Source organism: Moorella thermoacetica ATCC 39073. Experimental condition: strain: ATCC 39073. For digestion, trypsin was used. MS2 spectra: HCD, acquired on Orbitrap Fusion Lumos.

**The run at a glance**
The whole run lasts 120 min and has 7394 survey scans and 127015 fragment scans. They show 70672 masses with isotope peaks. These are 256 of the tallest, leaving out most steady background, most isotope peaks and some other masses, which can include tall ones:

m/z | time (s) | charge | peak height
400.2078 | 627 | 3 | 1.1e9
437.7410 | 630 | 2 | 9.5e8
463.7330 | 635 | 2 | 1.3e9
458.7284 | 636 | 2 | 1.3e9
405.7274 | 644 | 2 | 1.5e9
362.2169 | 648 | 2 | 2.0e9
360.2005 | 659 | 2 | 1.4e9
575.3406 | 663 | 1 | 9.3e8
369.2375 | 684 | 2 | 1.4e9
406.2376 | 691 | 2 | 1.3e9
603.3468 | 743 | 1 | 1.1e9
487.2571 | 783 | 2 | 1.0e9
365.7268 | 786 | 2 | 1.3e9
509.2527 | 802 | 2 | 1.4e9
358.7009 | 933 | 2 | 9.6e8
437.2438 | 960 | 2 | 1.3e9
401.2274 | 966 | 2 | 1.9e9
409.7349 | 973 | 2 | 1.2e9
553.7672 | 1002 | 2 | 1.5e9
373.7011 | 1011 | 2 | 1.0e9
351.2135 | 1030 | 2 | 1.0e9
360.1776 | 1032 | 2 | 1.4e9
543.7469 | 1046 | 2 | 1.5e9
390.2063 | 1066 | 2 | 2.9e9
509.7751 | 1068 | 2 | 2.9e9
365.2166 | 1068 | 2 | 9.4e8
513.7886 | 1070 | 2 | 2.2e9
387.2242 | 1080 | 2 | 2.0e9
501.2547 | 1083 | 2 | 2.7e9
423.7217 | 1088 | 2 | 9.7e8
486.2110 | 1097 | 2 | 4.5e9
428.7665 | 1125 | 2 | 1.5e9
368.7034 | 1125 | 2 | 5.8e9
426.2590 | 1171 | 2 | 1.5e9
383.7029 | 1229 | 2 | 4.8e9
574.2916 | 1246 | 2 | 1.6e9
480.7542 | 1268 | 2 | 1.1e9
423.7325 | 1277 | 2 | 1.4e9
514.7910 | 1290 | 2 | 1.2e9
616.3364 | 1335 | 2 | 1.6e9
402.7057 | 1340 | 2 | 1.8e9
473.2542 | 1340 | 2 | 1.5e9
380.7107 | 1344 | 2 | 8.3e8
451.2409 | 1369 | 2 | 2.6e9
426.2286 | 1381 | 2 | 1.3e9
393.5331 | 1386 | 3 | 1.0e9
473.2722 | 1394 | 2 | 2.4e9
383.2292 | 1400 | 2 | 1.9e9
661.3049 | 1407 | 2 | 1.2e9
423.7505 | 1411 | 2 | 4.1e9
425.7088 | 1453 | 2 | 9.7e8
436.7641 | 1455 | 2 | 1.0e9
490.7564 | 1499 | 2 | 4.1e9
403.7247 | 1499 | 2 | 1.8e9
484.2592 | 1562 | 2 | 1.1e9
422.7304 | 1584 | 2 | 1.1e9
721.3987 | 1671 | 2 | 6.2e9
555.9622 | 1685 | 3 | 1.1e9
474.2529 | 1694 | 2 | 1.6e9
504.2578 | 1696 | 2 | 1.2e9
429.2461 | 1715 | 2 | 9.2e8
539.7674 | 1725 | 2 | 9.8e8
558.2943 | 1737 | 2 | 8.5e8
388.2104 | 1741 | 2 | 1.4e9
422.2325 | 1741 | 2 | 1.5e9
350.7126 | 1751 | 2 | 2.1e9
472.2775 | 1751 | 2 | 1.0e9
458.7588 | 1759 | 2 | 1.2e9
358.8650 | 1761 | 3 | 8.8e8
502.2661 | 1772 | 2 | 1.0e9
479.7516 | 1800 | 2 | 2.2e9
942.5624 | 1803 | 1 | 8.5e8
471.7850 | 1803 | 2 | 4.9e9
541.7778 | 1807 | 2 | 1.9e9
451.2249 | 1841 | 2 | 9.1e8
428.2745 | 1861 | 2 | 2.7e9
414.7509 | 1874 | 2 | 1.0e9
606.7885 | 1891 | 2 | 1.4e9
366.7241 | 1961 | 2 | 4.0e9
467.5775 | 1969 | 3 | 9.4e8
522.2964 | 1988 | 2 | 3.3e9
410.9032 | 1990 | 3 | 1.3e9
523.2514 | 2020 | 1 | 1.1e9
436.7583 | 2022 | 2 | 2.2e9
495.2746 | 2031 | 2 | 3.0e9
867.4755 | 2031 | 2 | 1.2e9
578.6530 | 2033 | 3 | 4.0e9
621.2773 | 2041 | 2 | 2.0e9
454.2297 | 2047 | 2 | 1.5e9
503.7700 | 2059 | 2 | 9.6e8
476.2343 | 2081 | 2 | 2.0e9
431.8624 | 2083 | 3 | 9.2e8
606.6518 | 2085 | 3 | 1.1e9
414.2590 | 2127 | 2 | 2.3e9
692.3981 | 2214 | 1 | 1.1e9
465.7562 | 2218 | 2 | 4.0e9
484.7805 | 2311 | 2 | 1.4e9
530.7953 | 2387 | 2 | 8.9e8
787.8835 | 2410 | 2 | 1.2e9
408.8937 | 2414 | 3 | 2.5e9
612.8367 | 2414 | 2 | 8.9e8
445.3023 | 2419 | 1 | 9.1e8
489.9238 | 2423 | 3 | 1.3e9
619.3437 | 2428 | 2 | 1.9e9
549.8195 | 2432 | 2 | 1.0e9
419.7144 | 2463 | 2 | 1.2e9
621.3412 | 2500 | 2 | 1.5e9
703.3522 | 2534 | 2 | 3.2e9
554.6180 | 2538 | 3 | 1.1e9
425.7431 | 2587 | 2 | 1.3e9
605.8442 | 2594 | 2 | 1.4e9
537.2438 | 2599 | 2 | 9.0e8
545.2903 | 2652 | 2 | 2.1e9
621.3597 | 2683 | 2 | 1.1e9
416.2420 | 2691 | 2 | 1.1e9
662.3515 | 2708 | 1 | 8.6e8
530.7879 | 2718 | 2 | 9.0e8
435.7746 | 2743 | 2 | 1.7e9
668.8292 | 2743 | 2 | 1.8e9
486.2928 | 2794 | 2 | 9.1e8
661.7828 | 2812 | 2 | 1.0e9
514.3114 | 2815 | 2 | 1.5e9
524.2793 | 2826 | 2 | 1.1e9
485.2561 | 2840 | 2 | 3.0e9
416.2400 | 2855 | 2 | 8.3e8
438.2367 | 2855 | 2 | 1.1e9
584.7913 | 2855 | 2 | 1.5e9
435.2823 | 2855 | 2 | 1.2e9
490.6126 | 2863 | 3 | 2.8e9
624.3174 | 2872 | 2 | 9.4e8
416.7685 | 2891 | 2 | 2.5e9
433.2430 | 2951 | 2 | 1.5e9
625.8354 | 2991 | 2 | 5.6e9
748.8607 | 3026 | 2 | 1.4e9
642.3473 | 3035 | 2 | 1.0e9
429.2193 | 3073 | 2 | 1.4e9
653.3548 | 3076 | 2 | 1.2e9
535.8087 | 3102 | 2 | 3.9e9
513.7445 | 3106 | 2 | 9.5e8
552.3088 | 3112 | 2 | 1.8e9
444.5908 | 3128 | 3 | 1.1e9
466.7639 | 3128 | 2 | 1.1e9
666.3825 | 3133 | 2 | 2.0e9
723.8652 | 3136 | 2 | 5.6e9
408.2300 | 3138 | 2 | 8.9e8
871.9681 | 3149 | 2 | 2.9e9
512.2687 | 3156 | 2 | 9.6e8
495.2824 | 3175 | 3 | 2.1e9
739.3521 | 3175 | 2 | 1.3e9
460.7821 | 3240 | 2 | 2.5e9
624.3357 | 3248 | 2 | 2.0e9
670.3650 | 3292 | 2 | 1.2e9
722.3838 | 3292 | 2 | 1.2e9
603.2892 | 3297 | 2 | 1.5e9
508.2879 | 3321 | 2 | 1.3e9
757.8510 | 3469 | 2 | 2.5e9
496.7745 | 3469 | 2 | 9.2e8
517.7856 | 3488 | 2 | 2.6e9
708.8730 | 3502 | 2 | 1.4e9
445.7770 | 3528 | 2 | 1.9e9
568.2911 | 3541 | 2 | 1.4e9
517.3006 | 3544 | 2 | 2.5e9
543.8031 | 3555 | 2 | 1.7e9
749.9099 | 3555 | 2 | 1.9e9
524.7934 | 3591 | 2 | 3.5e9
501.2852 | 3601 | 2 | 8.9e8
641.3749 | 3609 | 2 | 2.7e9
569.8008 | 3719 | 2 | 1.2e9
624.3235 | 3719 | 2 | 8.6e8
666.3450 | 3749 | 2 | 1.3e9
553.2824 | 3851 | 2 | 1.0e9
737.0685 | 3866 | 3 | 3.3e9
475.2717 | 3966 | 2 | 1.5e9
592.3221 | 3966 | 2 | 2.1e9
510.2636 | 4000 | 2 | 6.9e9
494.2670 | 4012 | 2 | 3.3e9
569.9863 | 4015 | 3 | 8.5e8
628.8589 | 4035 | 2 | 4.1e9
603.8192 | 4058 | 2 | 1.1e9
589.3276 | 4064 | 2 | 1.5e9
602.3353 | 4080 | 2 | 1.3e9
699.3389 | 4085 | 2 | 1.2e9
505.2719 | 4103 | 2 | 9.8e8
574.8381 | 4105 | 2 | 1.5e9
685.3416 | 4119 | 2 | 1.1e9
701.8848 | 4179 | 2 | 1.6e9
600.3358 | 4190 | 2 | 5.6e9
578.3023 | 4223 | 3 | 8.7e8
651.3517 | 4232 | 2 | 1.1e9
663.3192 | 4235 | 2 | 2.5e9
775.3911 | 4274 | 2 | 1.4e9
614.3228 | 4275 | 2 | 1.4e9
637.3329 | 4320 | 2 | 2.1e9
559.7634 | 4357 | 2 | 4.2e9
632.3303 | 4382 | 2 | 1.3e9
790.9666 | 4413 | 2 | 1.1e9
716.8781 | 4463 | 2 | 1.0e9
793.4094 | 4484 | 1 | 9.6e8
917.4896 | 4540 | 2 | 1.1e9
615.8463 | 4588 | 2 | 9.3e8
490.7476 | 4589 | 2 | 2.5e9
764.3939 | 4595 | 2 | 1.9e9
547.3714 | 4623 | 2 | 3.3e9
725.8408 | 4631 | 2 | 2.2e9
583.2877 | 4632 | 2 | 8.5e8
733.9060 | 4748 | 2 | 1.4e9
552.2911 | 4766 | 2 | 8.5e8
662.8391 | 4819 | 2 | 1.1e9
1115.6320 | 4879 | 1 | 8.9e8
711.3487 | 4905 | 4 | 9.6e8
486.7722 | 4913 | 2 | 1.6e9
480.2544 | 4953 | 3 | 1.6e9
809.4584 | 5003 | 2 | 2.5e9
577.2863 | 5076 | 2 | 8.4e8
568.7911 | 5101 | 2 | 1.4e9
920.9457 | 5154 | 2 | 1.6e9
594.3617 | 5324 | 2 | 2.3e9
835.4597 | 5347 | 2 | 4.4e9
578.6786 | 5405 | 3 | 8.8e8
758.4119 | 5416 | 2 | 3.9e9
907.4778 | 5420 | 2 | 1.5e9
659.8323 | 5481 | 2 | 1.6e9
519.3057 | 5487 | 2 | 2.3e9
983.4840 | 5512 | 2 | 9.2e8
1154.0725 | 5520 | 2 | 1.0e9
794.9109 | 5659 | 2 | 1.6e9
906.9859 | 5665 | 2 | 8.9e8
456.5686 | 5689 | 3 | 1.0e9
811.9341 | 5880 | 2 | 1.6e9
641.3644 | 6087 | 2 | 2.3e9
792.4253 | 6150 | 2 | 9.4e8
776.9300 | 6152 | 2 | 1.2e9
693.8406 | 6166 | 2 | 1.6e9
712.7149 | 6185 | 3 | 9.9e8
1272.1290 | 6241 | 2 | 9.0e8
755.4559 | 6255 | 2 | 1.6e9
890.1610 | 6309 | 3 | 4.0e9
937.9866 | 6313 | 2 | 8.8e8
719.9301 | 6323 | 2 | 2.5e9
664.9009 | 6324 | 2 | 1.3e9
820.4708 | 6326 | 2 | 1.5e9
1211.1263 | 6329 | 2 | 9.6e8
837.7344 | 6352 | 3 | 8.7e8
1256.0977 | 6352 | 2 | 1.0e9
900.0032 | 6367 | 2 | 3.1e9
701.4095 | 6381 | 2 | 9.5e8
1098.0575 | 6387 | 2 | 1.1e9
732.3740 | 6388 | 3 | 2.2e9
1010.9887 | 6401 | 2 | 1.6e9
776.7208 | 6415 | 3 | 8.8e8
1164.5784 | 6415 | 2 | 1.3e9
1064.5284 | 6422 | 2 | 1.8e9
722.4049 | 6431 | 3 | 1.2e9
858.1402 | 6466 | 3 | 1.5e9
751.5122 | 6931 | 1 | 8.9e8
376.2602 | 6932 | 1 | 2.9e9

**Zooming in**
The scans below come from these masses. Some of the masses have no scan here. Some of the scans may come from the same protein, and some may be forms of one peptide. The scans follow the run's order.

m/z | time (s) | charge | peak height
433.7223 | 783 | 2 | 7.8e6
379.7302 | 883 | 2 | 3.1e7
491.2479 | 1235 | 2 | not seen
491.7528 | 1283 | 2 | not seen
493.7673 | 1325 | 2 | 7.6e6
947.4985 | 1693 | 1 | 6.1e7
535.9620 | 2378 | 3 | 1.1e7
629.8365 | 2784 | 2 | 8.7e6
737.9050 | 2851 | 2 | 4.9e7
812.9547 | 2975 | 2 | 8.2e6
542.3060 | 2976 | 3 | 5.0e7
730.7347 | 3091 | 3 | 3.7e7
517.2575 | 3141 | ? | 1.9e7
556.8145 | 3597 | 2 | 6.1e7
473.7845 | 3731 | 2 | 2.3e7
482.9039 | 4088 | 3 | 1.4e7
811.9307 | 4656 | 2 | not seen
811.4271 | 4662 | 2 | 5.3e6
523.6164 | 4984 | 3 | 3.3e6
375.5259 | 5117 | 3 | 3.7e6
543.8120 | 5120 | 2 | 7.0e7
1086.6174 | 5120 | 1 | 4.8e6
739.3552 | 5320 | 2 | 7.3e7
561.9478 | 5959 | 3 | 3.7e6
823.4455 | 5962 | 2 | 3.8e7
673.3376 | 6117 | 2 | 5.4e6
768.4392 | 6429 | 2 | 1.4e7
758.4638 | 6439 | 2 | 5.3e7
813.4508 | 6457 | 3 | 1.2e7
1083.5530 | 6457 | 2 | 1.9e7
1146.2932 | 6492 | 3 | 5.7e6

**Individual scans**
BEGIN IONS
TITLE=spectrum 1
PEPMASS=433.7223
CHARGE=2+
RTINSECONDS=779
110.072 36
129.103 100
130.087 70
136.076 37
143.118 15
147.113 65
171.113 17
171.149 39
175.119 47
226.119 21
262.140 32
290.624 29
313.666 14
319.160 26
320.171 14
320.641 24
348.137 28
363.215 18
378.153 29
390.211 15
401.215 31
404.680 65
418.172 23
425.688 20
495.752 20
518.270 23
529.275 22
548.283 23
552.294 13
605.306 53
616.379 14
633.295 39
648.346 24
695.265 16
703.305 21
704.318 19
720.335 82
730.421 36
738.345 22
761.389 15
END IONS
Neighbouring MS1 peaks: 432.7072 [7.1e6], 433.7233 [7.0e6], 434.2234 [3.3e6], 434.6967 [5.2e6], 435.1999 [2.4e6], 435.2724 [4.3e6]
Matches:
1. RYDIGDK [98%]
Fragment ions: 129.10 -> y1-H2O; 130.09 -> y1-NH3; 136.08 -> imm Y; 147.11 -> y1; 262.14 -> y2; 319.16 -> y3; 320.17 -> b2; 418.17 -> b3-NH3; 548.28 -> b4; 605.31 -> b5; 703.31 -> b6-NH3; 720.34 -> b6
Apparently also in the isolation window: VVLGATKDQGGTR (3+, m/z 434.58): 175.12 -> y1; 390.21 -> y4; 518.27 -> y5; 633.30 -> y6; 761.39 -> y7

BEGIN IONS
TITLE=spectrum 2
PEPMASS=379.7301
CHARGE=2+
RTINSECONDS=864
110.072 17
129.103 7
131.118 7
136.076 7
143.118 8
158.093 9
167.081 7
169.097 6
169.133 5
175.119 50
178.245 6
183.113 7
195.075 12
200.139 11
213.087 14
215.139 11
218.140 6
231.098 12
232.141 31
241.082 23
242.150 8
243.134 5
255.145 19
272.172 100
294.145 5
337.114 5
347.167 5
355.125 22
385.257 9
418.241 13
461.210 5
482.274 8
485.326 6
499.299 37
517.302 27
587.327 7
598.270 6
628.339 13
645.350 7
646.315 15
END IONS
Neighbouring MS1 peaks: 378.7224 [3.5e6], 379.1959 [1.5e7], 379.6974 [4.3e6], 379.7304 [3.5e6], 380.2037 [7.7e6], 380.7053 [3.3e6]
Matches: none found

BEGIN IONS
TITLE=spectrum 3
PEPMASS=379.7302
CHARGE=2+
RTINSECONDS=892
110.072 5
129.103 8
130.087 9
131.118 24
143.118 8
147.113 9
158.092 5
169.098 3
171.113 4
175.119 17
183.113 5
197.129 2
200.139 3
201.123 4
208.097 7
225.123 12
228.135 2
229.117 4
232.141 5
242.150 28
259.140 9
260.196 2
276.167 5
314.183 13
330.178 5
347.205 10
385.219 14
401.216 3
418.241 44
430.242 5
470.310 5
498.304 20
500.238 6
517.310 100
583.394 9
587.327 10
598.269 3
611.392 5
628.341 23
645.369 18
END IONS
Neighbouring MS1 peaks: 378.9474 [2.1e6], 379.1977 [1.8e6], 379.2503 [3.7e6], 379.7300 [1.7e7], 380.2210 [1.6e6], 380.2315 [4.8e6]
Matches:
1. LQVAATR [99%]
Fragment ions: 143.12 -> VA-CO internal; 158.09 -> y1-NH3; 171.11 -> VA internal; 175.12 -> y1; 200.14 -> QV-CO internal; 225.12 -> b2-NH3; 228.14 -> QV internal; 242.15 -> b2; 259.14 -> y2-NH3; 276.17 -> y2; 314.18 -> y6-H2O 2+; 330.18 -> y3-NH3; 347.21 -> y3; 401.22 -> y4-NH3; 418.24 -> y4; 517.31 -> y5; 628.34 -> y6-NH3; 645.37 -> y6

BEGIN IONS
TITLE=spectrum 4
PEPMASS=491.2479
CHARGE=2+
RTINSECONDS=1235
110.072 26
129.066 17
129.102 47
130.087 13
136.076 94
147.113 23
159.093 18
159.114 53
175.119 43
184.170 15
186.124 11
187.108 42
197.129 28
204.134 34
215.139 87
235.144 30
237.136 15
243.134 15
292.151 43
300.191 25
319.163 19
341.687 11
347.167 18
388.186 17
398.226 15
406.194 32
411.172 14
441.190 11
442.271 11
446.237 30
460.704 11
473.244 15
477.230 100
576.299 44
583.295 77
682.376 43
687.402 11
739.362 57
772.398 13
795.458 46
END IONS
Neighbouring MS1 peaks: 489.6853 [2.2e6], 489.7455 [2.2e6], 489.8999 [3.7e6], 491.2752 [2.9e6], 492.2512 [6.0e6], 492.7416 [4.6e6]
Matches:
1. EIYVASDGK [99%]
Fragment ions: 129.10 -> y1-H2O; 130.09 -> y1-NH3; 136.08 -> imm Y; 147.11 -> y1; 186.12 -> y2-H2O; 187.11 -> y2-NH3; 204.13 -> y2; 215.14 -> a2; 243.13 -> b2; 319.16 -> y3; 388.19 -> b3-H2O; 406.19 -> b3; 477.23 -> y5; 576.30 -> b5; 739.36 -> y7
Apparently also in the isolation window: SVLVHVGDR (2+, m/z 491.28): 175.12 -> y1; 300.19 -> b3; 347.17 -> y3; 446.24 -> y4; 583.30 -> y5

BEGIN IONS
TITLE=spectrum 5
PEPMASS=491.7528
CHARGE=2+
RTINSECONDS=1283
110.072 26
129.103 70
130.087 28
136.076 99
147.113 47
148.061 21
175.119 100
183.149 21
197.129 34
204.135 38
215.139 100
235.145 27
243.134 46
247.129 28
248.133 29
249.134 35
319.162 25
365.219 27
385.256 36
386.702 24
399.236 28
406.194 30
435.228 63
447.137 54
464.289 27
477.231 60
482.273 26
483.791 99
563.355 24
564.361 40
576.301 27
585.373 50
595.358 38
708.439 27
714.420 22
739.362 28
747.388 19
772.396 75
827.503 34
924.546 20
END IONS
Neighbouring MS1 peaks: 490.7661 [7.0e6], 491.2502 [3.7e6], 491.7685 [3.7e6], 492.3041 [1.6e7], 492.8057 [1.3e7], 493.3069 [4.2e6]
Matches:
1. EIYVASDGK isolated at M+1 [99%]
Fragment ions: 129.10 -> y1-H2O; 130.09 -> y1-NH3; 136.08 -> imm Y; 147.11 -> y1; 204.14 -> y2; 215.14 -> a2; 243.13 -> b2; 319.16 -> y3; 406.19 -> b3; 477.23 -> y5; 576.30 -> b5; 739.36 -> y7

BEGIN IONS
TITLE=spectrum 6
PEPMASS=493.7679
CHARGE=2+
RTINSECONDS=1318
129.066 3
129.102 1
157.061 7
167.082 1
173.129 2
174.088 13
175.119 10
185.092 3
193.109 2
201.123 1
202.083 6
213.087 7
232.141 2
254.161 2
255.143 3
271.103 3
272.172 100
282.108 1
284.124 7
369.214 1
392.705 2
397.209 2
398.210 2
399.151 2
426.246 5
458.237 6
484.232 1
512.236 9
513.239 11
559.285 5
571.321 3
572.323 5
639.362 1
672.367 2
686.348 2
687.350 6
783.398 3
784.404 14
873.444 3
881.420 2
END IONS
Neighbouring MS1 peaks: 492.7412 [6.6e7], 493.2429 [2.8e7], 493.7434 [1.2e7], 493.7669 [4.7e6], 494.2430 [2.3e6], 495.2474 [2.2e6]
Matches:
1. LSNLTPEGR [90%]
Fragment ions: 173.13 -> a2; 175.12 -> y1; 201.12 -> b2; 232.14 -> y2; 458.24 -> y4; 559.29 -> y5; 672.37 -> y6; 873.44 -> y8

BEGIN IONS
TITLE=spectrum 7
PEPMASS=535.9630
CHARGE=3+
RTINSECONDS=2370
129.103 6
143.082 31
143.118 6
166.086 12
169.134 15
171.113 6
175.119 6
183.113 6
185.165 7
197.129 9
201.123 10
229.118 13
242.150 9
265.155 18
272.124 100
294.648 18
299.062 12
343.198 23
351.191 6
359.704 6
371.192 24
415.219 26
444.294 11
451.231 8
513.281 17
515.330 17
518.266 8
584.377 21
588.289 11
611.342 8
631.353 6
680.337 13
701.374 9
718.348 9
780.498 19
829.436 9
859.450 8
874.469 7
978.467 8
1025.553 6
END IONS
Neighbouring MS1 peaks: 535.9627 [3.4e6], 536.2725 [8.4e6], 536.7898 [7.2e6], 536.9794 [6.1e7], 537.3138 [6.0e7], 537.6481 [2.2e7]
Matches:
1. PRPEEAPSNLAVIGR [90%]
Fragment ions: 175.12 -> y1; 444.29 -> y4; 515.33 -> y5; 680.34 -> b6; 978.47 -> b9

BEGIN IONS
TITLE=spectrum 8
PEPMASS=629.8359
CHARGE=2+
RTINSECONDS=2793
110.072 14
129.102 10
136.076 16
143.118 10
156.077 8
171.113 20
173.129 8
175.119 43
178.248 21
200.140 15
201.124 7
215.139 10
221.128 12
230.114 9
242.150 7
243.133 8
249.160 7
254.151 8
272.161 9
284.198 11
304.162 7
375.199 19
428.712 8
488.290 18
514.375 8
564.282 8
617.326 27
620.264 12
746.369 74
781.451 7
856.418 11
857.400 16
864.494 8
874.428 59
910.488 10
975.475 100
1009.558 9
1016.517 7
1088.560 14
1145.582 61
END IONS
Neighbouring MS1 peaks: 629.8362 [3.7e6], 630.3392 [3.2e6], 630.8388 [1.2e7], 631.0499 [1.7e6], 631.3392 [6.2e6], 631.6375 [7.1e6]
Matches:
1. IGLTQEELAER [99%]
Fragment ions: 143.12 -> a2; 171.11 -> b2; 175.12 -> y1; 215.14 -> LT internal; 230.11 -> TQ internal; 243.13 -> EL internal; 254.15 -> GLT-H2O internal; 272.16 -> GLT internal; 284.20 -> b3; 304.16 -> y2; 375.20 -> y3; 428.71 -> y7-H2O 2+; 617.33 -> y5; 746.37 -> y6; 856.42 -> y7-H2O; 857.40 -> y7-NH3; 874.43 -> y7; 975.48 -> y8; 1088.56 -> y9; 1145.58 -> y10

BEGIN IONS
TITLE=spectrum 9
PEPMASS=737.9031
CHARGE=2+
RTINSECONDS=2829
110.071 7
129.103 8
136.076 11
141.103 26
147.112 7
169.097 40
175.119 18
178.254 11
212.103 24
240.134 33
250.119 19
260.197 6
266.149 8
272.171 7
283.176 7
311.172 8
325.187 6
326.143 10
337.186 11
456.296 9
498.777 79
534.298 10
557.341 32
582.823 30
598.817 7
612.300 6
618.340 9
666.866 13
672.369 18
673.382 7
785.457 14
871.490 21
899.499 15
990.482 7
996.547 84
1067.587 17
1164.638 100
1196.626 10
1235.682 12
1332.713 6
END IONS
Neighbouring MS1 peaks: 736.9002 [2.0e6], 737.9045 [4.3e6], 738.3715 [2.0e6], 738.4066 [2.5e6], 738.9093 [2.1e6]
Matches:
1. AAPAPAPNLDTPAIR [99%]
Fragment ions: 141.10 -> AP-CO internal; 169.10 -> AP internal; 175.12 -> y1; 212.10 -> PN internal; 240.13 -> b3; 266.15 -> PAP internal; 283.18 -> a4; 311.17 -> b4; 325.19 -> PNL internal; 337.19 -> APAP internal; 456.30 -> y4; 498.78 -> y9 2+; 534.30 -> y10 2+; 557.34 -> y5; 582.82 -> y11 2+; 618.34 -> y12 2+; 666.87 -> y13 2+; 672.37 -> y6; 785.46 -> y7; 899.50 -> y8; 996.55 -> y9; 1067.59 -> y10; 1164.64 -> y11; 1235.68 -> y12; 1332.71 -> y13

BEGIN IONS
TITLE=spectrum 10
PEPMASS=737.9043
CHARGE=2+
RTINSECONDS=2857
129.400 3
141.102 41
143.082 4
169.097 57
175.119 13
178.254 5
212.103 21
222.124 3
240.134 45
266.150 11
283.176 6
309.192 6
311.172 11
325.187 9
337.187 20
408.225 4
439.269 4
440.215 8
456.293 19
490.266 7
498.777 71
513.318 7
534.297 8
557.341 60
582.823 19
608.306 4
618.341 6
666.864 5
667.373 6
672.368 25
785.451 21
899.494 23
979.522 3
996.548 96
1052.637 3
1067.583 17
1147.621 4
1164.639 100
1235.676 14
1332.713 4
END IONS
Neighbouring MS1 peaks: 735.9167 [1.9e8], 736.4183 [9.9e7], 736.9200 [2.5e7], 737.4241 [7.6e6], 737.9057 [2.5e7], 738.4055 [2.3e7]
The same precursor as scan 9 and at about the same time. Shared peaks include scan 9's y9 2+, y10, y10 2+, y11, y11 2+, y12, y12 2+ and y13 2+.
Matches:
1. AAPAPAPNLDTPAIR [99%]
Fragment ions: 141.10 -> AP-CO internal; 143.08 -> b2; 169.10 -> AP internal; 175.12 -> y1; 212.10 -> PN internal; 222.12 -> b3-H2O; 240.13 -> b3; 266.15 -> PAP internal; 283.18 -> a4; 311.17 -> b4; 325.19 -> PNL internal; 337.19 -> APAP internal; 408.23 -> b5; 439.27 -> y4-NH3; 440.22 -> PNLD internal; 456.29 -> y4; 490.27 -> y9-NH3 2+; 498.78 -> y9 2+; 534.30 -> y10 2+; 557.34 -> y5; 582.82 -> y11 2+; 608.31 -> PAPNLD internal; 618.34 -> y12 2+; 666.86 -> y13 2+; 672.37 -> y6; 785.45 -> y7; 899.49 -> y8; 979.52 -> y9-NH3; 996.55 -> y9; 1067.58 -> y10; 1147.62 -> y11-NH3; 1164.64 -> y11; 1235.68 -> y12

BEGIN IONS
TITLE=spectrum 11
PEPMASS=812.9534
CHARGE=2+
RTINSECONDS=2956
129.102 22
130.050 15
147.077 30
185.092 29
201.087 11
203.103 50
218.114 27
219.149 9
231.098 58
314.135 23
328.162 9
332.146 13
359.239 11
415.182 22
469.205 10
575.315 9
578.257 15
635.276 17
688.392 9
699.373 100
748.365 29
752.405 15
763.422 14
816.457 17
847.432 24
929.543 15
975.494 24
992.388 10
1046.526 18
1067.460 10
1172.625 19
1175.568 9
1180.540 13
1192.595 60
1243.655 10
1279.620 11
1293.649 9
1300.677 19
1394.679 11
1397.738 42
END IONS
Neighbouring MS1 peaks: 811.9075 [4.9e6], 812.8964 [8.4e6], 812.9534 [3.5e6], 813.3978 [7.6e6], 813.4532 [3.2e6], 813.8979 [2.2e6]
Matches:
1. VKPGAGGEIQLTDALR [99%]
Fragment ions: 359.24 -> y3; 469.21 -> PGAGGE internal; 575.32 -> y5; 688.39 -> y6; 699.37 -> y14 2+; 763.42 -> y15 2+; 816.46 -> y7; 929.54 -> y8; 1172.63 -> y11; 1243.66 -> y12; 1300.68 -> y13; 1397.74 -> y14

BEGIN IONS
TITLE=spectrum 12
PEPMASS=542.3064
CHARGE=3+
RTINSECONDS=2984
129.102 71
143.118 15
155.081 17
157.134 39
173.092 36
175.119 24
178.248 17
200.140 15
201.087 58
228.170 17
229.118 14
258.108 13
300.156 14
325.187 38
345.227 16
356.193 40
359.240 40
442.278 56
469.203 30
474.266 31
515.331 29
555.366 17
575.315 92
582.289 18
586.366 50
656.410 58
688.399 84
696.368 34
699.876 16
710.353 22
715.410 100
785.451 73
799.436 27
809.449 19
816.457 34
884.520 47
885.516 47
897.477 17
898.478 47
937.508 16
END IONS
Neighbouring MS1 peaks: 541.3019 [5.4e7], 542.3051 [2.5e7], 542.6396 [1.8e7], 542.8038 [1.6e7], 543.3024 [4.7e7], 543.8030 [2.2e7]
The same neutral mass as scan 11, in a different charge state and at about the same time. Recurring here: scan 11's y3, y5, y6 and y7.
Matches:
1. VKPGAGGEIQLTDALR [99%]
Fragment ions: 175.12 -> y1; 228.17 -> b2; 359.24 -> y3; 469.20 -> PGAGGE internal; 474.27 -> y4; 575.32 -> y5; 688.40 -> y6; 696.37 -> b8; 799.44 -> y7-NH3; 809.45 -> b9; 816.46 -> y7; 937.51 -> b10
Apparently also in the isolation window: AEVETLPGLR (2+, m/z 542.80): 201.09 -> b2; 300.16 -> b3; 345.23 -> y3; 442.28 -> y4; 656.41 -> y6; 785.45 -> y7; 884.52 -> y8

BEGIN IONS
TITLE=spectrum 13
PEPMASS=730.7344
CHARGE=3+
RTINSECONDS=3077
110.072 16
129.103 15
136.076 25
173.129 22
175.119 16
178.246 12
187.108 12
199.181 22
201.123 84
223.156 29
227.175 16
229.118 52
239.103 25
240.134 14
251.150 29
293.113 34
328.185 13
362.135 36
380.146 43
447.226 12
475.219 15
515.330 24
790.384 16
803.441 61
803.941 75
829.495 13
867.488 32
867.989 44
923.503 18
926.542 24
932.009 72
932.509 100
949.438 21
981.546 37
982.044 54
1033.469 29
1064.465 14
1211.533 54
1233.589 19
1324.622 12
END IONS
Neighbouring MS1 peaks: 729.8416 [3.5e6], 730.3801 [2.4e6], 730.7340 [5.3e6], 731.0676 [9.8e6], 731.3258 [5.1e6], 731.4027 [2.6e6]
Matches:
1. DLVEKPRPEEAPSNLAVIGR [90%]
Fragment ions: 175.12 -> y1; 201.12 -> a2; 229.12 -> b2; 328.19 -> b3; 515.33 -> y5; 803.44 -> y15 2+; 803.94 -> y15 2+ iso1; 829.50 -> y8; 867.49 -> y16 2+; 867.99 -> y16 2+ iso1; 926.54 -> y9; 932.01 -> y17 2+; 932.51 -> y17 2+ iso1; 981.55 -> y18 2+; 982.04 -> y18 2+ iso1

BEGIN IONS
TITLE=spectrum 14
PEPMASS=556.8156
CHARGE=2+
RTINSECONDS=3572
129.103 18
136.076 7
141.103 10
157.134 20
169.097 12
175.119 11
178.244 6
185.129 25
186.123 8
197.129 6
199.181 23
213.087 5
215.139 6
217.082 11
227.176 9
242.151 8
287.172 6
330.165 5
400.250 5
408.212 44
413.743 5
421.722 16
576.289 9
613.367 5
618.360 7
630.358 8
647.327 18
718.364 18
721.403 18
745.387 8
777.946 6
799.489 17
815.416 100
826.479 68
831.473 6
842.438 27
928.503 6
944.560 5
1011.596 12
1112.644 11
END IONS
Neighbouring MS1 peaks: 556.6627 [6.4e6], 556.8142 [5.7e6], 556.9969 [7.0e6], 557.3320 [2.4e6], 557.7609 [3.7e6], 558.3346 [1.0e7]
Matches:
1. AIIPAAGWGTR [99%]
Fragment ions: 141.10 -> PA-CO internal; 157.13 -> a2; 169.10 -> PA internal; 175.12 -> y1; 185.13 -> b2; 199.18 -> II-CO internal; 227.18 -> II internal; 408.21 -> y8 2+; 576.29 -> y5; 647.33 -> y6; 718.36 -> y7; 815.42 -> y8; 928.50 -> y9

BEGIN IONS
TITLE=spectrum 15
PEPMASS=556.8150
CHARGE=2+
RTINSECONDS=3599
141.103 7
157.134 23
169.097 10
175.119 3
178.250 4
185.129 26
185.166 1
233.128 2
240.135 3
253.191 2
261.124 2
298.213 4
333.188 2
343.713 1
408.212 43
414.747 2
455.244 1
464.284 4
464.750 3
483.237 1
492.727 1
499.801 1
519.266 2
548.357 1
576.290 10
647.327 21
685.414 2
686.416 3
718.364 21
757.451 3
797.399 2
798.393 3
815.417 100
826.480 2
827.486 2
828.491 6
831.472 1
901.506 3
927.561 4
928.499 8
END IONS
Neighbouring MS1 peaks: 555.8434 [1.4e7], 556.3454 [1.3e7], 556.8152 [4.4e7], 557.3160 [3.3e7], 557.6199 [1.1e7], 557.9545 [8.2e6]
Same precursor as scan 14 and at about the same time. Recurring here: scan 14's b2, y1, y5, y6, y7, y8, y8 2+ and y9.
Matches:
1. AIIPAAGWGTR [99%]
Fragment ions: 141.10 -> PA-CO internal; 157.13 -> a2; 169.10 -> PA internal; 175.12 -> y1; 185.13 -> b2; 240.14 -> PAA internal; 298.21 -> b3; 333.19 -> y3; 408.21 -> y8 2+; 464.75 -> y9 2+; 483.24 -> PAAGW internal; 519.27 -> y4; 576.29 -> y5; 647.33 -> y6; 718.36 -> y7; 797.40 -> y8-H2O; 798.39 -> y8-NH3; 815.42 -> y8; 928.50 -> y9

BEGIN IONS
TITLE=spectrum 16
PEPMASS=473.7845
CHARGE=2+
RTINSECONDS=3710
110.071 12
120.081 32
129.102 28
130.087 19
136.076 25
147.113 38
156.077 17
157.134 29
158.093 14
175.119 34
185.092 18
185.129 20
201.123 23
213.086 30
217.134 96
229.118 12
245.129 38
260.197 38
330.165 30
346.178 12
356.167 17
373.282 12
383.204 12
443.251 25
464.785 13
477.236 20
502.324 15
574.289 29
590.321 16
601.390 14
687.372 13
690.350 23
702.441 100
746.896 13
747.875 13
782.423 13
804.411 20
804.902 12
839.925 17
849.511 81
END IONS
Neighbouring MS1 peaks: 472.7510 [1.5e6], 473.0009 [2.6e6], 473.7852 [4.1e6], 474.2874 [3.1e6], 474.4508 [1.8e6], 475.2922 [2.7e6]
Matches:
1. ISMELILK [55%]
2. TEMVLLLK [35%]
More than one sequence is compatible with the scan.
Fragment ions (first sequence): 129.10 -> y1-H2O; 130.09 -> y1-NH3; 147.11 -> y1; 201.12 -> b2; 260.20 -> y2; 373.28 -> y3; 464.79 -> precursor-H2O 2+; 574.29 -> b5; 687.37 -> b6

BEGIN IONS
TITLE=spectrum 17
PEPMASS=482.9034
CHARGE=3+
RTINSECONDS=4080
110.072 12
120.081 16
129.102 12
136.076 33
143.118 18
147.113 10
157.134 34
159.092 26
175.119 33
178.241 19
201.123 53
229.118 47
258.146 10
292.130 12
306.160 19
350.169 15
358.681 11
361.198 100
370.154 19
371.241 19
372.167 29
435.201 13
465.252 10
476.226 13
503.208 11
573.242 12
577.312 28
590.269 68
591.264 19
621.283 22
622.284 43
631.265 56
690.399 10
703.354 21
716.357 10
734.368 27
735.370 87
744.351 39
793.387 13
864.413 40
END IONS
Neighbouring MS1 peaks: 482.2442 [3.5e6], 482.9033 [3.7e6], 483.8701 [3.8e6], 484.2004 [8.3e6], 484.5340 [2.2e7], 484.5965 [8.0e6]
Matches:
1. AYHMQLLNDWR [99%]
Fragment ions: 110.07 -> imm H; 136.08 -> imm Y; 159.09 -> imm W; 175.12 -> y1; 361.20 -> y2; 372.17 -> b3; 476.23 -> y3; 503.21 -> b4; 573.24 -> y4-NH3; 590.27 -> y4; 631.27 -> b5; 703.35 -> y5; 716.36 -> a6; 744.35 -> b6

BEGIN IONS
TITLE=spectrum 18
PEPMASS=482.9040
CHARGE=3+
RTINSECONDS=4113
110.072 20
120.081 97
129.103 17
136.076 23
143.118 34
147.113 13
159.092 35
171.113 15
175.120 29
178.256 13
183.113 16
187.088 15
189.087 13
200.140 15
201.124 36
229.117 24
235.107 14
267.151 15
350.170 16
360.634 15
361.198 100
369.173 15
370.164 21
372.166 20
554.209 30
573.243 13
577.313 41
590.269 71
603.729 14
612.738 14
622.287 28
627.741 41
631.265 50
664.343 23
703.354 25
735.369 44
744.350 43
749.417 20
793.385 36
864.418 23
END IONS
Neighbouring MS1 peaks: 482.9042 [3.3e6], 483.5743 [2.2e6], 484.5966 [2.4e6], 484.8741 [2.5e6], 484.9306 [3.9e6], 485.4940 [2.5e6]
The same precursor as scan 17. The peaks in common include that scan's b3, b5, b6, y1, y2, y4 and y5.
Matches:
1. AYHMQLLNDWR [99%]
Fragment ions: 110.07 -> imm H; 136.08 -> imm Y; 159.09 -> imm W; 175.12 -> y1; 235.11 -> b2; 361.20 -> y2; 372.17 -> b3; 573.24 -> y4-NH3; 590.27 -> y4; 631.27 -> b5; 703.35 -> y5; 744.35 -> b6

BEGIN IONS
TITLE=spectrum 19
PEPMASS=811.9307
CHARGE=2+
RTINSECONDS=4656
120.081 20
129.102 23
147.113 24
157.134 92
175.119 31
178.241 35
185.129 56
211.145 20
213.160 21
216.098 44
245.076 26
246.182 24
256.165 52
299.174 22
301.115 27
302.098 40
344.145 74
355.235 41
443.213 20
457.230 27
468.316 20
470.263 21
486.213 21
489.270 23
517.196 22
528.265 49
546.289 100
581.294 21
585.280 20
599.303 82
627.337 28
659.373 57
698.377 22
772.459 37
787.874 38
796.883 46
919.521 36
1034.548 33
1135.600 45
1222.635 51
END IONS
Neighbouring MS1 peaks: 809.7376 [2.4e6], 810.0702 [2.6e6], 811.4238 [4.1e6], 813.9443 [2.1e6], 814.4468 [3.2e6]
Matches:
1. ALNTSTDFLLGNEVK isolated at M+1 [99%]
Fragment ions: 120.08 -> imm F; 129.10 -> y1-H2O; 147.11 -> y1; 157.13 -> a2; 185.13 -> b2; 216.10 -> NT internal; 246.18 -> y2; 299.17 -> b3; 301.12 -> GNE internal; 489.27 -> y4; 546.29 -> y5; 659.37 -> y6; 772.46 -> y7; 919.52 -> y8; 1034.55 -> y9; 1135.60 -> y10; 1222.64 -> y11

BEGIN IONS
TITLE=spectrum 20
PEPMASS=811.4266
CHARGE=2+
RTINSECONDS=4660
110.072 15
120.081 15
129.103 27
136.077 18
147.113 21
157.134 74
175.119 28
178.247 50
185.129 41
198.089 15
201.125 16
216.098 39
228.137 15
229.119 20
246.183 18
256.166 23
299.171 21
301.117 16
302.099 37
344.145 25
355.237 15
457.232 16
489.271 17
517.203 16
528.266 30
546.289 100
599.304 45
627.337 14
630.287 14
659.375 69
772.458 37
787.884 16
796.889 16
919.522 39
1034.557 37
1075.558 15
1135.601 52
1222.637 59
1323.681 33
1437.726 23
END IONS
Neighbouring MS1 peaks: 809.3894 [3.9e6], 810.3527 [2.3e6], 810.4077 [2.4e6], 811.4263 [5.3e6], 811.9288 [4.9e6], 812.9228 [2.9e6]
Matches:
1. ALNTSTDFLLGNEVK [99%]
Fragment ions: 120.08 -> imm F; 129.10 -> y1-H2O; 147.11 -> y1; 157.13 -> a2; 185.13 -> b2; 198.09 -> NT-H2O internal; 201.13 -> EV-CO internal; 216.10 -> NT internal; 228.14 -> LN internal; 229.12 -> EV internal; 246.18 -> y2; 299.17 -> b3; 301.12 -> GNE internal; 489.27 -> y4; 546.29 -> y5; 659.38 -> y6; 772.46 -> y7; 919.52 -> y8; 1034.56 -> y9; 1135.60 -> y10; 1222.64 -> y11; 1323.68 -> y12; 1437.73 -> y13

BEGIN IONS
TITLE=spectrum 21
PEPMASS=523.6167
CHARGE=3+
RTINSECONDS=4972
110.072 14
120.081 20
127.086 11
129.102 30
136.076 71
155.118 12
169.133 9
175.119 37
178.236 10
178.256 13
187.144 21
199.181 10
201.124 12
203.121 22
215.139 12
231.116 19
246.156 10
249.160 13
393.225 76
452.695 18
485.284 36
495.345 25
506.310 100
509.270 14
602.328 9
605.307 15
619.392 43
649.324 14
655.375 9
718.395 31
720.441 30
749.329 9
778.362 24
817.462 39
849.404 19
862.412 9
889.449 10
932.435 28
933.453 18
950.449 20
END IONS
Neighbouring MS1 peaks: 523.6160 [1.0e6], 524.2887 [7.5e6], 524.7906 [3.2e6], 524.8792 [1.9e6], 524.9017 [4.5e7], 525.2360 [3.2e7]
Matches:
1. KYELDEATLLFAR [99%]
Fragment ions: 120.08 -> imm F; 136.08 -> imm Y; 175.12 -> y1; 187.14 -> TL-CO internal; 215.14 -> TL internal; 246.16 -> y2; 393.23 -> y3; 506.31 -> y4; 509.27 -> y9-H2O 2+; 619.39 -> y5; 649.32 -> b5; 720.44 -> y6; 778.36 -> b6; 849.40 -> b7; 932.44 -> b8-H2O; 950.45 -> b8

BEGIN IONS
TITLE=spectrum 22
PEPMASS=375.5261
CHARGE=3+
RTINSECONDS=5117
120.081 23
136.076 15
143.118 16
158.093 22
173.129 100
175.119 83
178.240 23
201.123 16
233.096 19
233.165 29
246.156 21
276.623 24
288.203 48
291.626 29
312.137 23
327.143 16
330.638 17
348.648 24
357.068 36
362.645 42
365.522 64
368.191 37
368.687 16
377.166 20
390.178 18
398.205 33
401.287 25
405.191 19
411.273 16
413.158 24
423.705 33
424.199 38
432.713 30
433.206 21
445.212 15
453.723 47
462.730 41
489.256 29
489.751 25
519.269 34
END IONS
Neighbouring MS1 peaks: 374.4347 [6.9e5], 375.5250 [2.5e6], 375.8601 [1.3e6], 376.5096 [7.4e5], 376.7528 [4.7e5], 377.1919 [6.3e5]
Matches:
1. SLELENLLR plus a calcium ion in place of two protons (+37.947 Da), site not determined [90%]
Fragment ions: 158.09 -> y1-NH3; 173.13 -> a2; 175.12 -> y1; 201.12 -> b2; 288.20 -> y2; 398.21 -> y6 2+; 401.29 -> y3; 453.72 -> y7-H2O 2+; 462.73 -> y7 2+; 519.27 -> y8 2+

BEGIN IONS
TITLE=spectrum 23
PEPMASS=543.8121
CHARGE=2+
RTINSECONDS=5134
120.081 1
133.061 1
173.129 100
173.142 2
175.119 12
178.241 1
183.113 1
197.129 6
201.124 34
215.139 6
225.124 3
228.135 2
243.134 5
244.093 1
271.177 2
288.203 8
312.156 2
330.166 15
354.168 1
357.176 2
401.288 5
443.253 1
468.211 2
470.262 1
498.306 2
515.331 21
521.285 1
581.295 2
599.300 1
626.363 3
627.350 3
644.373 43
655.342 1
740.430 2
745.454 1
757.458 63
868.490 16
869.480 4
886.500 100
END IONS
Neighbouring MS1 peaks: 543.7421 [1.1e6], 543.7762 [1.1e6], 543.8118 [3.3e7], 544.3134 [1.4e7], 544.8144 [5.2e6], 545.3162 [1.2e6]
Relative to scan 22, the neutral mass is about 37.95 Da lighter. Shared peaks include that scan's b2, y1, y2 and y3.
Matches:
1. SLELENLLR [99%]
Fragment ions: 173.13 -> a2; 175.12 -> y1; 183.11 -> b2-H2O; 201.12 -> b2; 215.14 -> LE-CO internal; 225.12 -> LE-H2O internal; 228.14 -> NL internal; 243.13 -> LE internal; 244.09 -> EN internal; 271.18 -> y2-NH3; 288.20 -> y2; 312.16 -> b3-H2O; 330.17 -> b3; 357.18 -> LEN internal; 401.29 -> y3; 443.25 -> b4; 470.26 -> LENL internal; 498.31 -> y4-NH3; 515.33 -> y4; 626.36 -> y5-H2O; 627.35 -> y5-NH3; 644.37 -> y5; 740.43 -> y6-NH3; 757.46 -> y6; 868.49 -> y7-H2O; 869.48 -> y7-NH3; 886.50 -> y7

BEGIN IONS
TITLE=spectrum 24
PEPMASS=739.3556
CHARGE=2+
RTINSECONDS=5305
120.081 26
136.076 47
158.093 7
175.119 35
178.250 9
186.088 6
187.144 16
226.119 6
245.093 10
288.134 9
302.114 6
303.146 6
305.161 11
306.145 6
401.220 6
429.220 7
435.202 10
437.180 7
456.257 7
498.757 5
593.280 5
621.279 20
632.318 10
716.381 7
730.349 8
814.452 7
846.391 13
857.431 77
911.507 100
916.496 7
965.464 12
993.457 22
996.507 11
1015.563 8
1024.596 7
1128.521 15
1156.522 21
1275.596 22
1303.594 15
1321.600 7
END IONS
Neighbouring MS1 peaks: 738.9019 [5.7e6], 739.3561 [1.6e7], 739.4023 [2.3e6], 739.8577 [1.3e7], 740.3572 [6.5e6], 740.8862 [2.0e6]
Matches: unknown

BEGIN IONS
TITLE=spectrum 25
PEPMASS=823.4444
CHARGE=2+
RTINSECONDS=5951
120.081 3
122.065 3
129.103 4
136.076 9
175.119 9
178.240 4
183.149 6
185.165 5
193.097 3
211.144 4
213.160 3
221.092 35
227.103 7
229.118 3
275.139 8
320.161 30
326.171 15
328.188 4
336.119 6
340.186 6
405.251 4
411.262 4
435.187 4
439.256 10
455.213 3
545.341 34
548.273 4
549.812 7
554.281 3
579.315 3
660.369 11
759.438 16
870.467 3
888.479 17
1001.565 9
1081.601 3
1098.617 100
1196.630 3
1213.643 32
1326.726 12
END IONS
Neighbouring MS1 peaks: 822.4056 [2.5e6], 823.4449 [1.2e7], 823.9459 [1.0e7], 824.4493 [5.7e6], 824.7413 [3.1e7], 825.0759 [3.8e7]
Matches:
1. YGVIDPLEVDGSLIR [99%]
Fragment ions: 136.08 -> imm Y; 175.12 -> y1; 183.15 -> PL-CO internal; 185.17 -> VI-CO internal; 193.10 -> a2; 211.14 -> PL internal; 213.16 -> VI internal; 221.09 -> b2; 229.12 -> ID internal; 320.16 -> b3; 326.17 -> IDP internal; 328.19 -> VID internal; 340.19 -> PLE internal; 439.26 -> IDPL internal; 455.21 -> DPLE internal; 545.34 -> y5; 548.27 -> b5; 549.81 -> y10 2+; 554.28 -> PLEVD internal; 660.37 -> y6; 759.44 -> y7; 870.47 -> y8-H2O; 888.48 -> y8; 1001.57 -> y9; 1098.62 -> y10; 1213.64 -> y11; 1326.73 -> y12

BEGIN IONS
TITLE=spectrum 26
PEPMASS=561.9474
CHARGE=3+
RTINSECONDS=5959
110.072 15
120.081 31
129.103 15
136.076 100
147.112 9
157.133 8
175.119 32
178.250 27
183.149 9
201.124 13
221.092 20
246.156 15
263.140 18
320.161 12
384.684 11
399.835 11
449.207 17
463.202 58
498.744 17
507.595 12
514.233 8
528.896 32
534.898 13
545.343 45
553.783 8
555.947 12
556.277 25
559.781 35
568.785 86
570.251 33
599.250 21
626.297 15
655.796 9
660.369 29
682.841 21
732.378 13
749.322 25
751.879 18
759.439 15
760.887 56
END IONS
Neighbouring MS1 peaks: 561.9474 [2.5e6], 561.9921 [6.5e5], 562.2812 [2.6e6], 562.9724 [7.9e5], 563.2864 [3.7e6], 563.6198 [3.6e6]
Compared with scan 25, this peptide measures about 37.95 Da heavier. Recurring here: that scan's b2, b3, y1, y5, y6 and y7.
Matches:
1. YGVIDPLEVDGSLIR with a calcium ion in place of two protons (+37.947 Da); the site is not settled [90%]
Fragment ions: 136.08 -> imm Y; 175.12 -> y1; 201.12 -> SL internal; 221.09 -> b2; 320.16 -> b3; 507.60 -> y14 3+; 545.34 -> y5; 555.95 -> precursor-H2O 3+; 556.28 -> precursor-NH3 3+; 626.30 -> y11 2+; 660.37 -> y6; 682.84 -> y12 2+; 732.38 -> y13 2+; 751.88 -> y14-H2O 2+; 759.44 -> y7; 760.89 -> y14 2+

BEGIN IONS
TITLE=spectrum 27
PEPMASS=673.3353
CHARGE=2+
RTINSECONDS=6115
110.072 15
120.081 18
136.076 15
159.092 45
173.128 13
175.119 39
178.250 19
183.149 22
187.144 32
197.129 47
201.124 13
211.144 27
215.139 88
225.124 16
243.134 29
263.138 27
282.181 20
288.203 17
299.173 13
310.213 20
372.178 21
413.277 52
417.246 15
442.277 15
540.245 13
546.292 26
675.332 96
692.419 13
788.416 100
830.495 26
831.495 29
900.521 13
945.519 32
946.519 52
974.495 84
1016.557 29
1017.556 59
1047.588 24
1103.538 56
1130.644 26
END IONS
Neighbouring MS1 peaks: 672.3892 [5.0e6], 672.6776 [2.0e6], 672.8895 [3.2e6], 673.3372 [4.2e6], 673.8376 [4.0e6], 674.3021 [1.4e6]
Matches:
1. ELEWIEELER [99%]
Fragment ions: 159.09 -> imm W; 175.12 -> y1; 215.14 -> a2; 225.12 -> b2-H2O; 243.13 -> b2; 372.18 -> b3; 417.25 -> y3; 540.25 -> b4-H2O; 546.29 -> y4; 675.33 -> y5; 788.42 -> y6; 974.50 -> y7; 1103.54 -> y8

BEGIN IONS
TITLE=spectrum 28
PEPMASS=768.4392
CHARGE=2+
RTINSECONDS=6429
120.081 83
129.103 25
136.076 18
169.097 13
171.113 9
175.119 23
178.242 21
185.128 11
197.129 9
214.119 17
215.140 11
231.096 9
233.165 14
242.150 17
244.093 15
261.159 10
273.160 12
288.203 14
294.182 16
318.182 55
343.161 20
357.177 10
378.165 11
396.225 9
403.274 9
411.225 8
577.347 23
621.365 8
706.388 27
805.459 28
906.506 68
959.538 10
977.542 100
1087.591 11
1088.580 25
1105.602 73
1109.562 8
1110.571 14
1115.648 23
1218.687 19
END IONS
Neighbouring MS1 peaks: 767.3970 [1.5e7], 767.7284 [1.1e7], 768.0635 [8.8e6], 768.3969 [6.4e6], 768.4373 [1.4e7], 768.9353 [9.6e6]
Matches:
1. LGFLQATVEFALAR [90%]
Fragment ions: 120.08 -> imm F; 171.11 -> b2; 175.12 -> y1; 185.13 -> AL internal; 233.17 -> FL-CO internal; 242.15 -> LQ internal; 261.16 -> FL internal; 318.18 -> b3; 577.35 -> y5; 706.39 -> y6; 805.46 -> y7; 906.51 -> y8; 977.54 -> y9; 1087.59 -> y10-H2O; 1088.58 -> b10-H2O; 1105.60 -> y10; 1218.69 -> y11

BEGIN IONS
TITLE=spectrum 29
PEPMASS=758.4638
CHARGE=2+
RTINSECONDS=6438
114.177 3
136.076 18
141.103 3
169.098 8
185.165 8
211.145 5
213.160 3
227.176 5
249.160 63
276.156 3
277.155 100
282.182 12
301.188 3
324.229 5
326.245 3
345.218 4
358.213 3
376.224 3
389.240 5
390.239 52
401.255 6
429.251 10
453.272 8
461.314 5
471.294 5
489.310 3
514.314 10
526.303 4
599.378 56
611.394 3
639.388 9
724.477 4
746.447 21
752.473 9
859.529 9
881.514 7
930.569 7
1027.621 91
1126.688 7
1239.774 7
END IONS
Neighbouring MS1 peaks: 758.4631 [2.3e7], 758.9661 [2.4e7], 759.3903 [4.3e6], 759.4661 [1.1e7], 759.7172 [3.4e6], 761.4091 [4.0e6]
Matches:
1. YILVPAIFPLLEK [99%]
Fragment ions: 136.08 -> imm Y; 141.10 -> PA-CO internal; 169.10 -> PA internal; 185.17 -> LV-CO internal; 211.15 -> PL internal; 213.16 -> LV internal; 227.18 -> IL internal; 249.16 -> a2; 276.16 -> y2; 277.16 -> b2; 282.18 -> PAI internal; 324.23 -> PLL internal; 326.25 -> ILV internal; 358.21 -> IFP internal; 389.24 -> y3; 390.24 -> b3; 429.25 -> PAIF internal; 453.27 -> PLLE internal; 461.31 -> a4; 471.29 -> b4-H2O; 489.31 -> b4; 514.31 -> y9 2+; 526.30 -> PAIFP internal; 599.38 -> y5; 639.39 -> b6-H2O; 746.45 -> y6; 752.47 -> b7-H2O; 859.53 -> y7; 930.57 -> y8; 1027.62 -> y9; 1126.69 -> y10; 1239.77 -> y11

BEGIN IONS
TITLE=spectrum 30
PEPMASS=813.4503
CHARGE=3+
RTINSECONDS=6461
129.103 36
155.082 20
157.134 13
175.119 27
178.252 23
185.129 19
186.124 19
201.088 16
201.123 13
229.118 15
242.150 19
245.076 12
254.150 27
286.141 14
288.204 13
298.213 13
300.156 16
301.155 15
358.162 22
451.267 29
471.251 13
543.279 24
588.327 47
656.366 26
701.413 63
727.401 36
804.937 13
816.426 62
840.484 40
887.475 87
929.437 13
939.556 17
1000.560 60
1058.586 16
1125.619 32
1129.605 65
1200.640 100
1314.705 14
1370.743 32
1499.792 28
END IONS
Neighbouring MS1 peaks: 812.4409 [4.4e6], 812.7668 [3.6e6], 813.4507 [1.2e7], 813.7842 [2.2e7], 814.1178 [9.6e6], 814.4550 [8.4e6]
Matches:
1. GKDELLALVEGIAELADIHYIR [95%]
Fragment ions: 157.13 -> LA-CO internal; 175.12 -> y1; 185.13 -> LA internal; 186.12 -> b2; 201.09 -> AE internal; 201.12 -> VE-CO internal; 229.12 -> VE internal; 242.15 -> GIA internal; 245.08 -> DE internal; 286.14 -> VEG internal; 288.20 -> y2; 298.21 -> LLA internal; 300.16 -> EGI internal; 301.16 -> b3; 358.16 -> DEL internal; 451.27 -> y3; 543.28 -> b5; 588.33 -> y4; 656.37 -> b6; 701.41 -> y5; 727.40 -> b7; 840.48 -> b8; 887.48 -> y7; 939.56 -> b9; 1000.56 -> y8; 1125.62 -> b11; 1129.61 -> y9; 1200.64 -> y10; 1370.74 -> y12; 1499.79 -> y13

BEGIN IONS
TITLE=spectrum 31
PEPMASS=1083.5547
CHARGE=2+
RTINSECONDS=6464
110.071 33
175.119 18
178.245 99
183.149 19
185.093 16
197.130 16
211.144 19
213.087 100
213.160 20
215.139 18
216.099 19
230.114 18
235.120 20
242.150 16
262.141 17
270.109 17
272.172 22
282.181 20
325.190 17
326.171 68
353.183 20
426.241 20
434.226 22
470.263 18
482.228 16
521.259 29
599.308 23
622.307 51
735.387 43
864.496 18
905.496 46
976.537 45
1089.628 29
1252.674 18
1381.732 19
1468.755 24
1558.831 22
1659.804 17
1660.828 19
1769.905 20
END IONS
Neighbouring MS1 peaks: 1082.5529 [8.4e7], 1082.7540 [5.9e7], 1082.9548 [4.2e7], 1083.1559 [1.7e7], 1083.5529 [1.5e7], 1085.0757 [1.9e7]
Matches:
1. PDLAGPFSEYLAGIITSTADK [99%]
Fragment ions: 185.09 -> a2; 197.13 -> IT-H2O internal; 213.09 -> b2; 215.14 -> IT internal; 242.15 -> LAG internal; 262.14 -> y2; 326.17 -> b3; 434.23 -> y4; 521.26 -> y5; 622.31 -> y6; 735.39 -> y7; 905.50 -> y9; 976.54 -> y10; 1089.63 -> y11; 1252.67 -> y12; 1381.73 -> y13; 1468.76 -> y14; 1769.91 -> y17

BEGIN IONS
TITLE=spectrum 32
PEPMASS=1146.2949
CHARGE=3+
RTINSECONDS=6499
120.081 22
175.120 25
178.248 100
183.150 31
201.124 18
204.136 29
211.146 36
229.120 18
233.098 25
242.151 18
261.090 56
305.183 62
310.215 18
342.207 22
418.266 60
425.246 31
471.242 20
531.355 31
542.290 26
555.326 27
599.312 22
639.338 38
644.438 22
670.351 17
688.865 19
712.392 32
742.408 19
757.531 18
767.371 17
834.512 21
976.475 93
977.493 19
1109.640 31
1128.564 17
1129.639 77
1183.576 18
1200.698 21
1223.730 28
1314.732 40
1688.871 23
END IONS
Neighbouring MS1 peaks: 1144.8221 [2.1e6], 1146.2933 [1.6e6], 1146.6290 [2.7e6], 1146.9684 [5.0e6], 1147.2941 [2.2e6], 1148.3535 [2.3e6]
Matches:
1. EMLPIVDKPAIQFIVEEAVNAGAEDILIITGK [90%]
Fragment ions: 120.08 -> imm F; 201.12 -> y4-NH3 2+; 204.14 -> y2; 233.10 -> a2; 261.09 -> b2; 305.18 -> y3; 310.22 -> PIV internal; 342.21 -> IVE internal; 418.27 -> y4; 531.36 -> y5; 644.44 -> y6; 757.53 -> y7; 1129.64 -> y11; 1200.70 -> y12; 1314.73 -> y13

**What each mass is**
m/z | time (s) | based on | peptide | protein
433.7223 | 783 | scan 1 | RYDIGDK | UTP--glucose-1-phosphate uridylyltransferase (Q2RIQ7)
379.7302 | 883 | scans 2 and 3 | LQVAATR | UTP--glucose-1-phosphate uridylyltransferase (Q2RIQ7)
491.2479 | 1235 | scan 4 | EIYVASDGK | Putative sulfite reductase-associated electron transfer protein DsrJ (Q2RI28)
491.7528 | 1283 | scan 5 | EIYVASDGK isolated at M+1 | Putative sulfite reductase-associated electron transfer protein DsrJ (Q2RI28)
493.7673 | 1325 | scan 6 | LSNLTPEGR | Transcriptional regulator, XRE family (Q2RLS7)
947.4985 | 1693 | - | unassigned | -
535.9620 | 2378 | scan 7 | PRPEEAPSNLAVIGR | UTP--glucose-1-phosphate uridylyltransferase (Q2RIQ7)
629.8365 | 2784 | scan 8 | IGLTQEELAER | Transcriptional regulator, XRE family (Q2RLS7)
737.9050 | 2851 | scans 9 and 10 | AAPAPAPNLDTPAIR | Putative sulfite reductase-associated electron transfer protein DsrJ (Q2RI28)
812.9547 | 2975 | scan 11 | VKPGAGGEIQLTDALR | UTP--glucose-1-phosphate uridylyltransferase (Q2RIQ7)
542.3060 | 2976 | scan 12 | VKPGAGGEIQLTDALR | UTP--glucose-1-phosphate uridylyltransferase (Q2RIQ7)
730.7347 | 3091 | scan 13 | DLVEKPRPEEAPSNLAVIGR | UTP--glucose-1-phosphate uridylyltransferase (Q2RIQ7)
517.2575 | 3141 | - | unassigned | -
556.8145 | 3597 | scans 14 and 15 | AIIPAAGWGTR | UTP--glucose-1-phosphate uridylyltransferase (Q2RIQ7)
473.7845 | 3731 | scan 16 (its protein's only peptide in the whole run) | ISMELILK (uncertain) | Methyl-viologen-reducing hydrogenase, delta subunit (Q2RLB6), if the peptide is right (rests on one peptide)
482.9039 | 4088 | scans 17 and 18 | AYHMQLLNDWR | Putative sulfite reductase-associated electron transfer protein DsrJ (Q2RI28)
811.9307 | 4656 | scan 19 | ALNTSTDFLLGNEVK isolated at M+1 | Transcriptional regulator, XRE family (Q2RLS7)
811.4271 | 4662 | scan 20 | ALNTSTDFLLGNEVK | Transcriptional regulator, XRE family (Q2RLS7)
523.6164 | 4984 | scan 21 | KYELDEATLLFAR | Transcriptional regulator, XRE family (Q2RLS7)
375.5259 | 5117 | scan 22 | SLELENLLR + a calcium ion in place of two protons (+37.947 Da) (site open) | UTP--glucose-1-phosphate uridylyltransferase (Q2RIQ7)
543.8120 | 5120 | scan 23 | SLELENLLR | UTP--glucose-1-phosphate uridylyltransferase (Q2RIQ7)
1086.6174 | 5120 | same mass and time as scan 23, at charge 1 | SLELENLLR | UTP--glucose-1-phosphate uridylyltransferase (Q2RIQ7)
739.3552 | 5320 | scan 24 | unassigned | -
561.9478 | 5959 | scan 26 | YGVIDPLEVDGSLIR and a calcium ion in place of two protons (+37.947 Da), position not fixed by the fragments | UTP--glucose-1-phosphate uridylyltransferase (Q2RIQ7)
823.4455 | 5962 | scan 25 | YGVIDPLEVDGSLIR | UTP--glucose-1-phosphate uridylyltransferase (Q2RIQ7)
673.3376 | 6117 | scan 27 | ELEWIEELER | Transcriptional regulator, XRE family (Q2RLS7)
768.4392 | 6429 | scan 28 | LGFLQATVEFALAR | UTP--glucose-1-phosphate uridylyltransferase (Q2RIQ7)
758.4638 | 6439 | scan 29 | YILVPAIFPLLEK | UTP--glucose-1-phosphate uridylyltransferase (Q2RIQ7)
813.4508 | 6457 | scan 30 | GKDELLALVEGIAELADIHYIR | UTP--glucose-1-phosphate uridylyltransferase (Q2RIQ7)
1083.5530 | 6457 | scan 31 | PDLAGPFSEYLAGIITSTADK | UTP--glucose-1-phosphate uridylyltransferase (Q2RIQ7)
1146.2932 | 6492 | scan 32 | EMLPIVDKPAIQFIVEEAVNAGAEDILIITGK | UTP--glucose-1-phosphate uridylyltransferase (Q2RIQ7)

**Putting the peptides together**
- Scans 1, 3, 7, 11, 12, 13, 14, 15, 22, 23, 25, 26, 28, 29, 30, 31 and 32: 13 peptides of UTP--glucose-1-phosphate uridylyltransferase (Moth_1369, Q2RIQ7). These scans cover residues 19-29, 40-71, 83-91, 94-115, 182-196, 199-247 and 264-312 of its 314 residues.
- Scans 4, 5, 9, 10, 17 and 18: 3 peptides of Putative sulfite reductase-associated electron transfer protein DsrJ (Moth_1605, Q2RI28). These scans cover residues 32-46, 62-72 and 81-89 of its 134 residues.
- Scans 6, 8, 19, 20, 21 and 27: 5 peptides of Transcriptional regulator, XRE family (Moth_0278, Q2RLS7). These scans cover residues 14-24, 53-67, 77-98 and 104-113 of its 128 residues.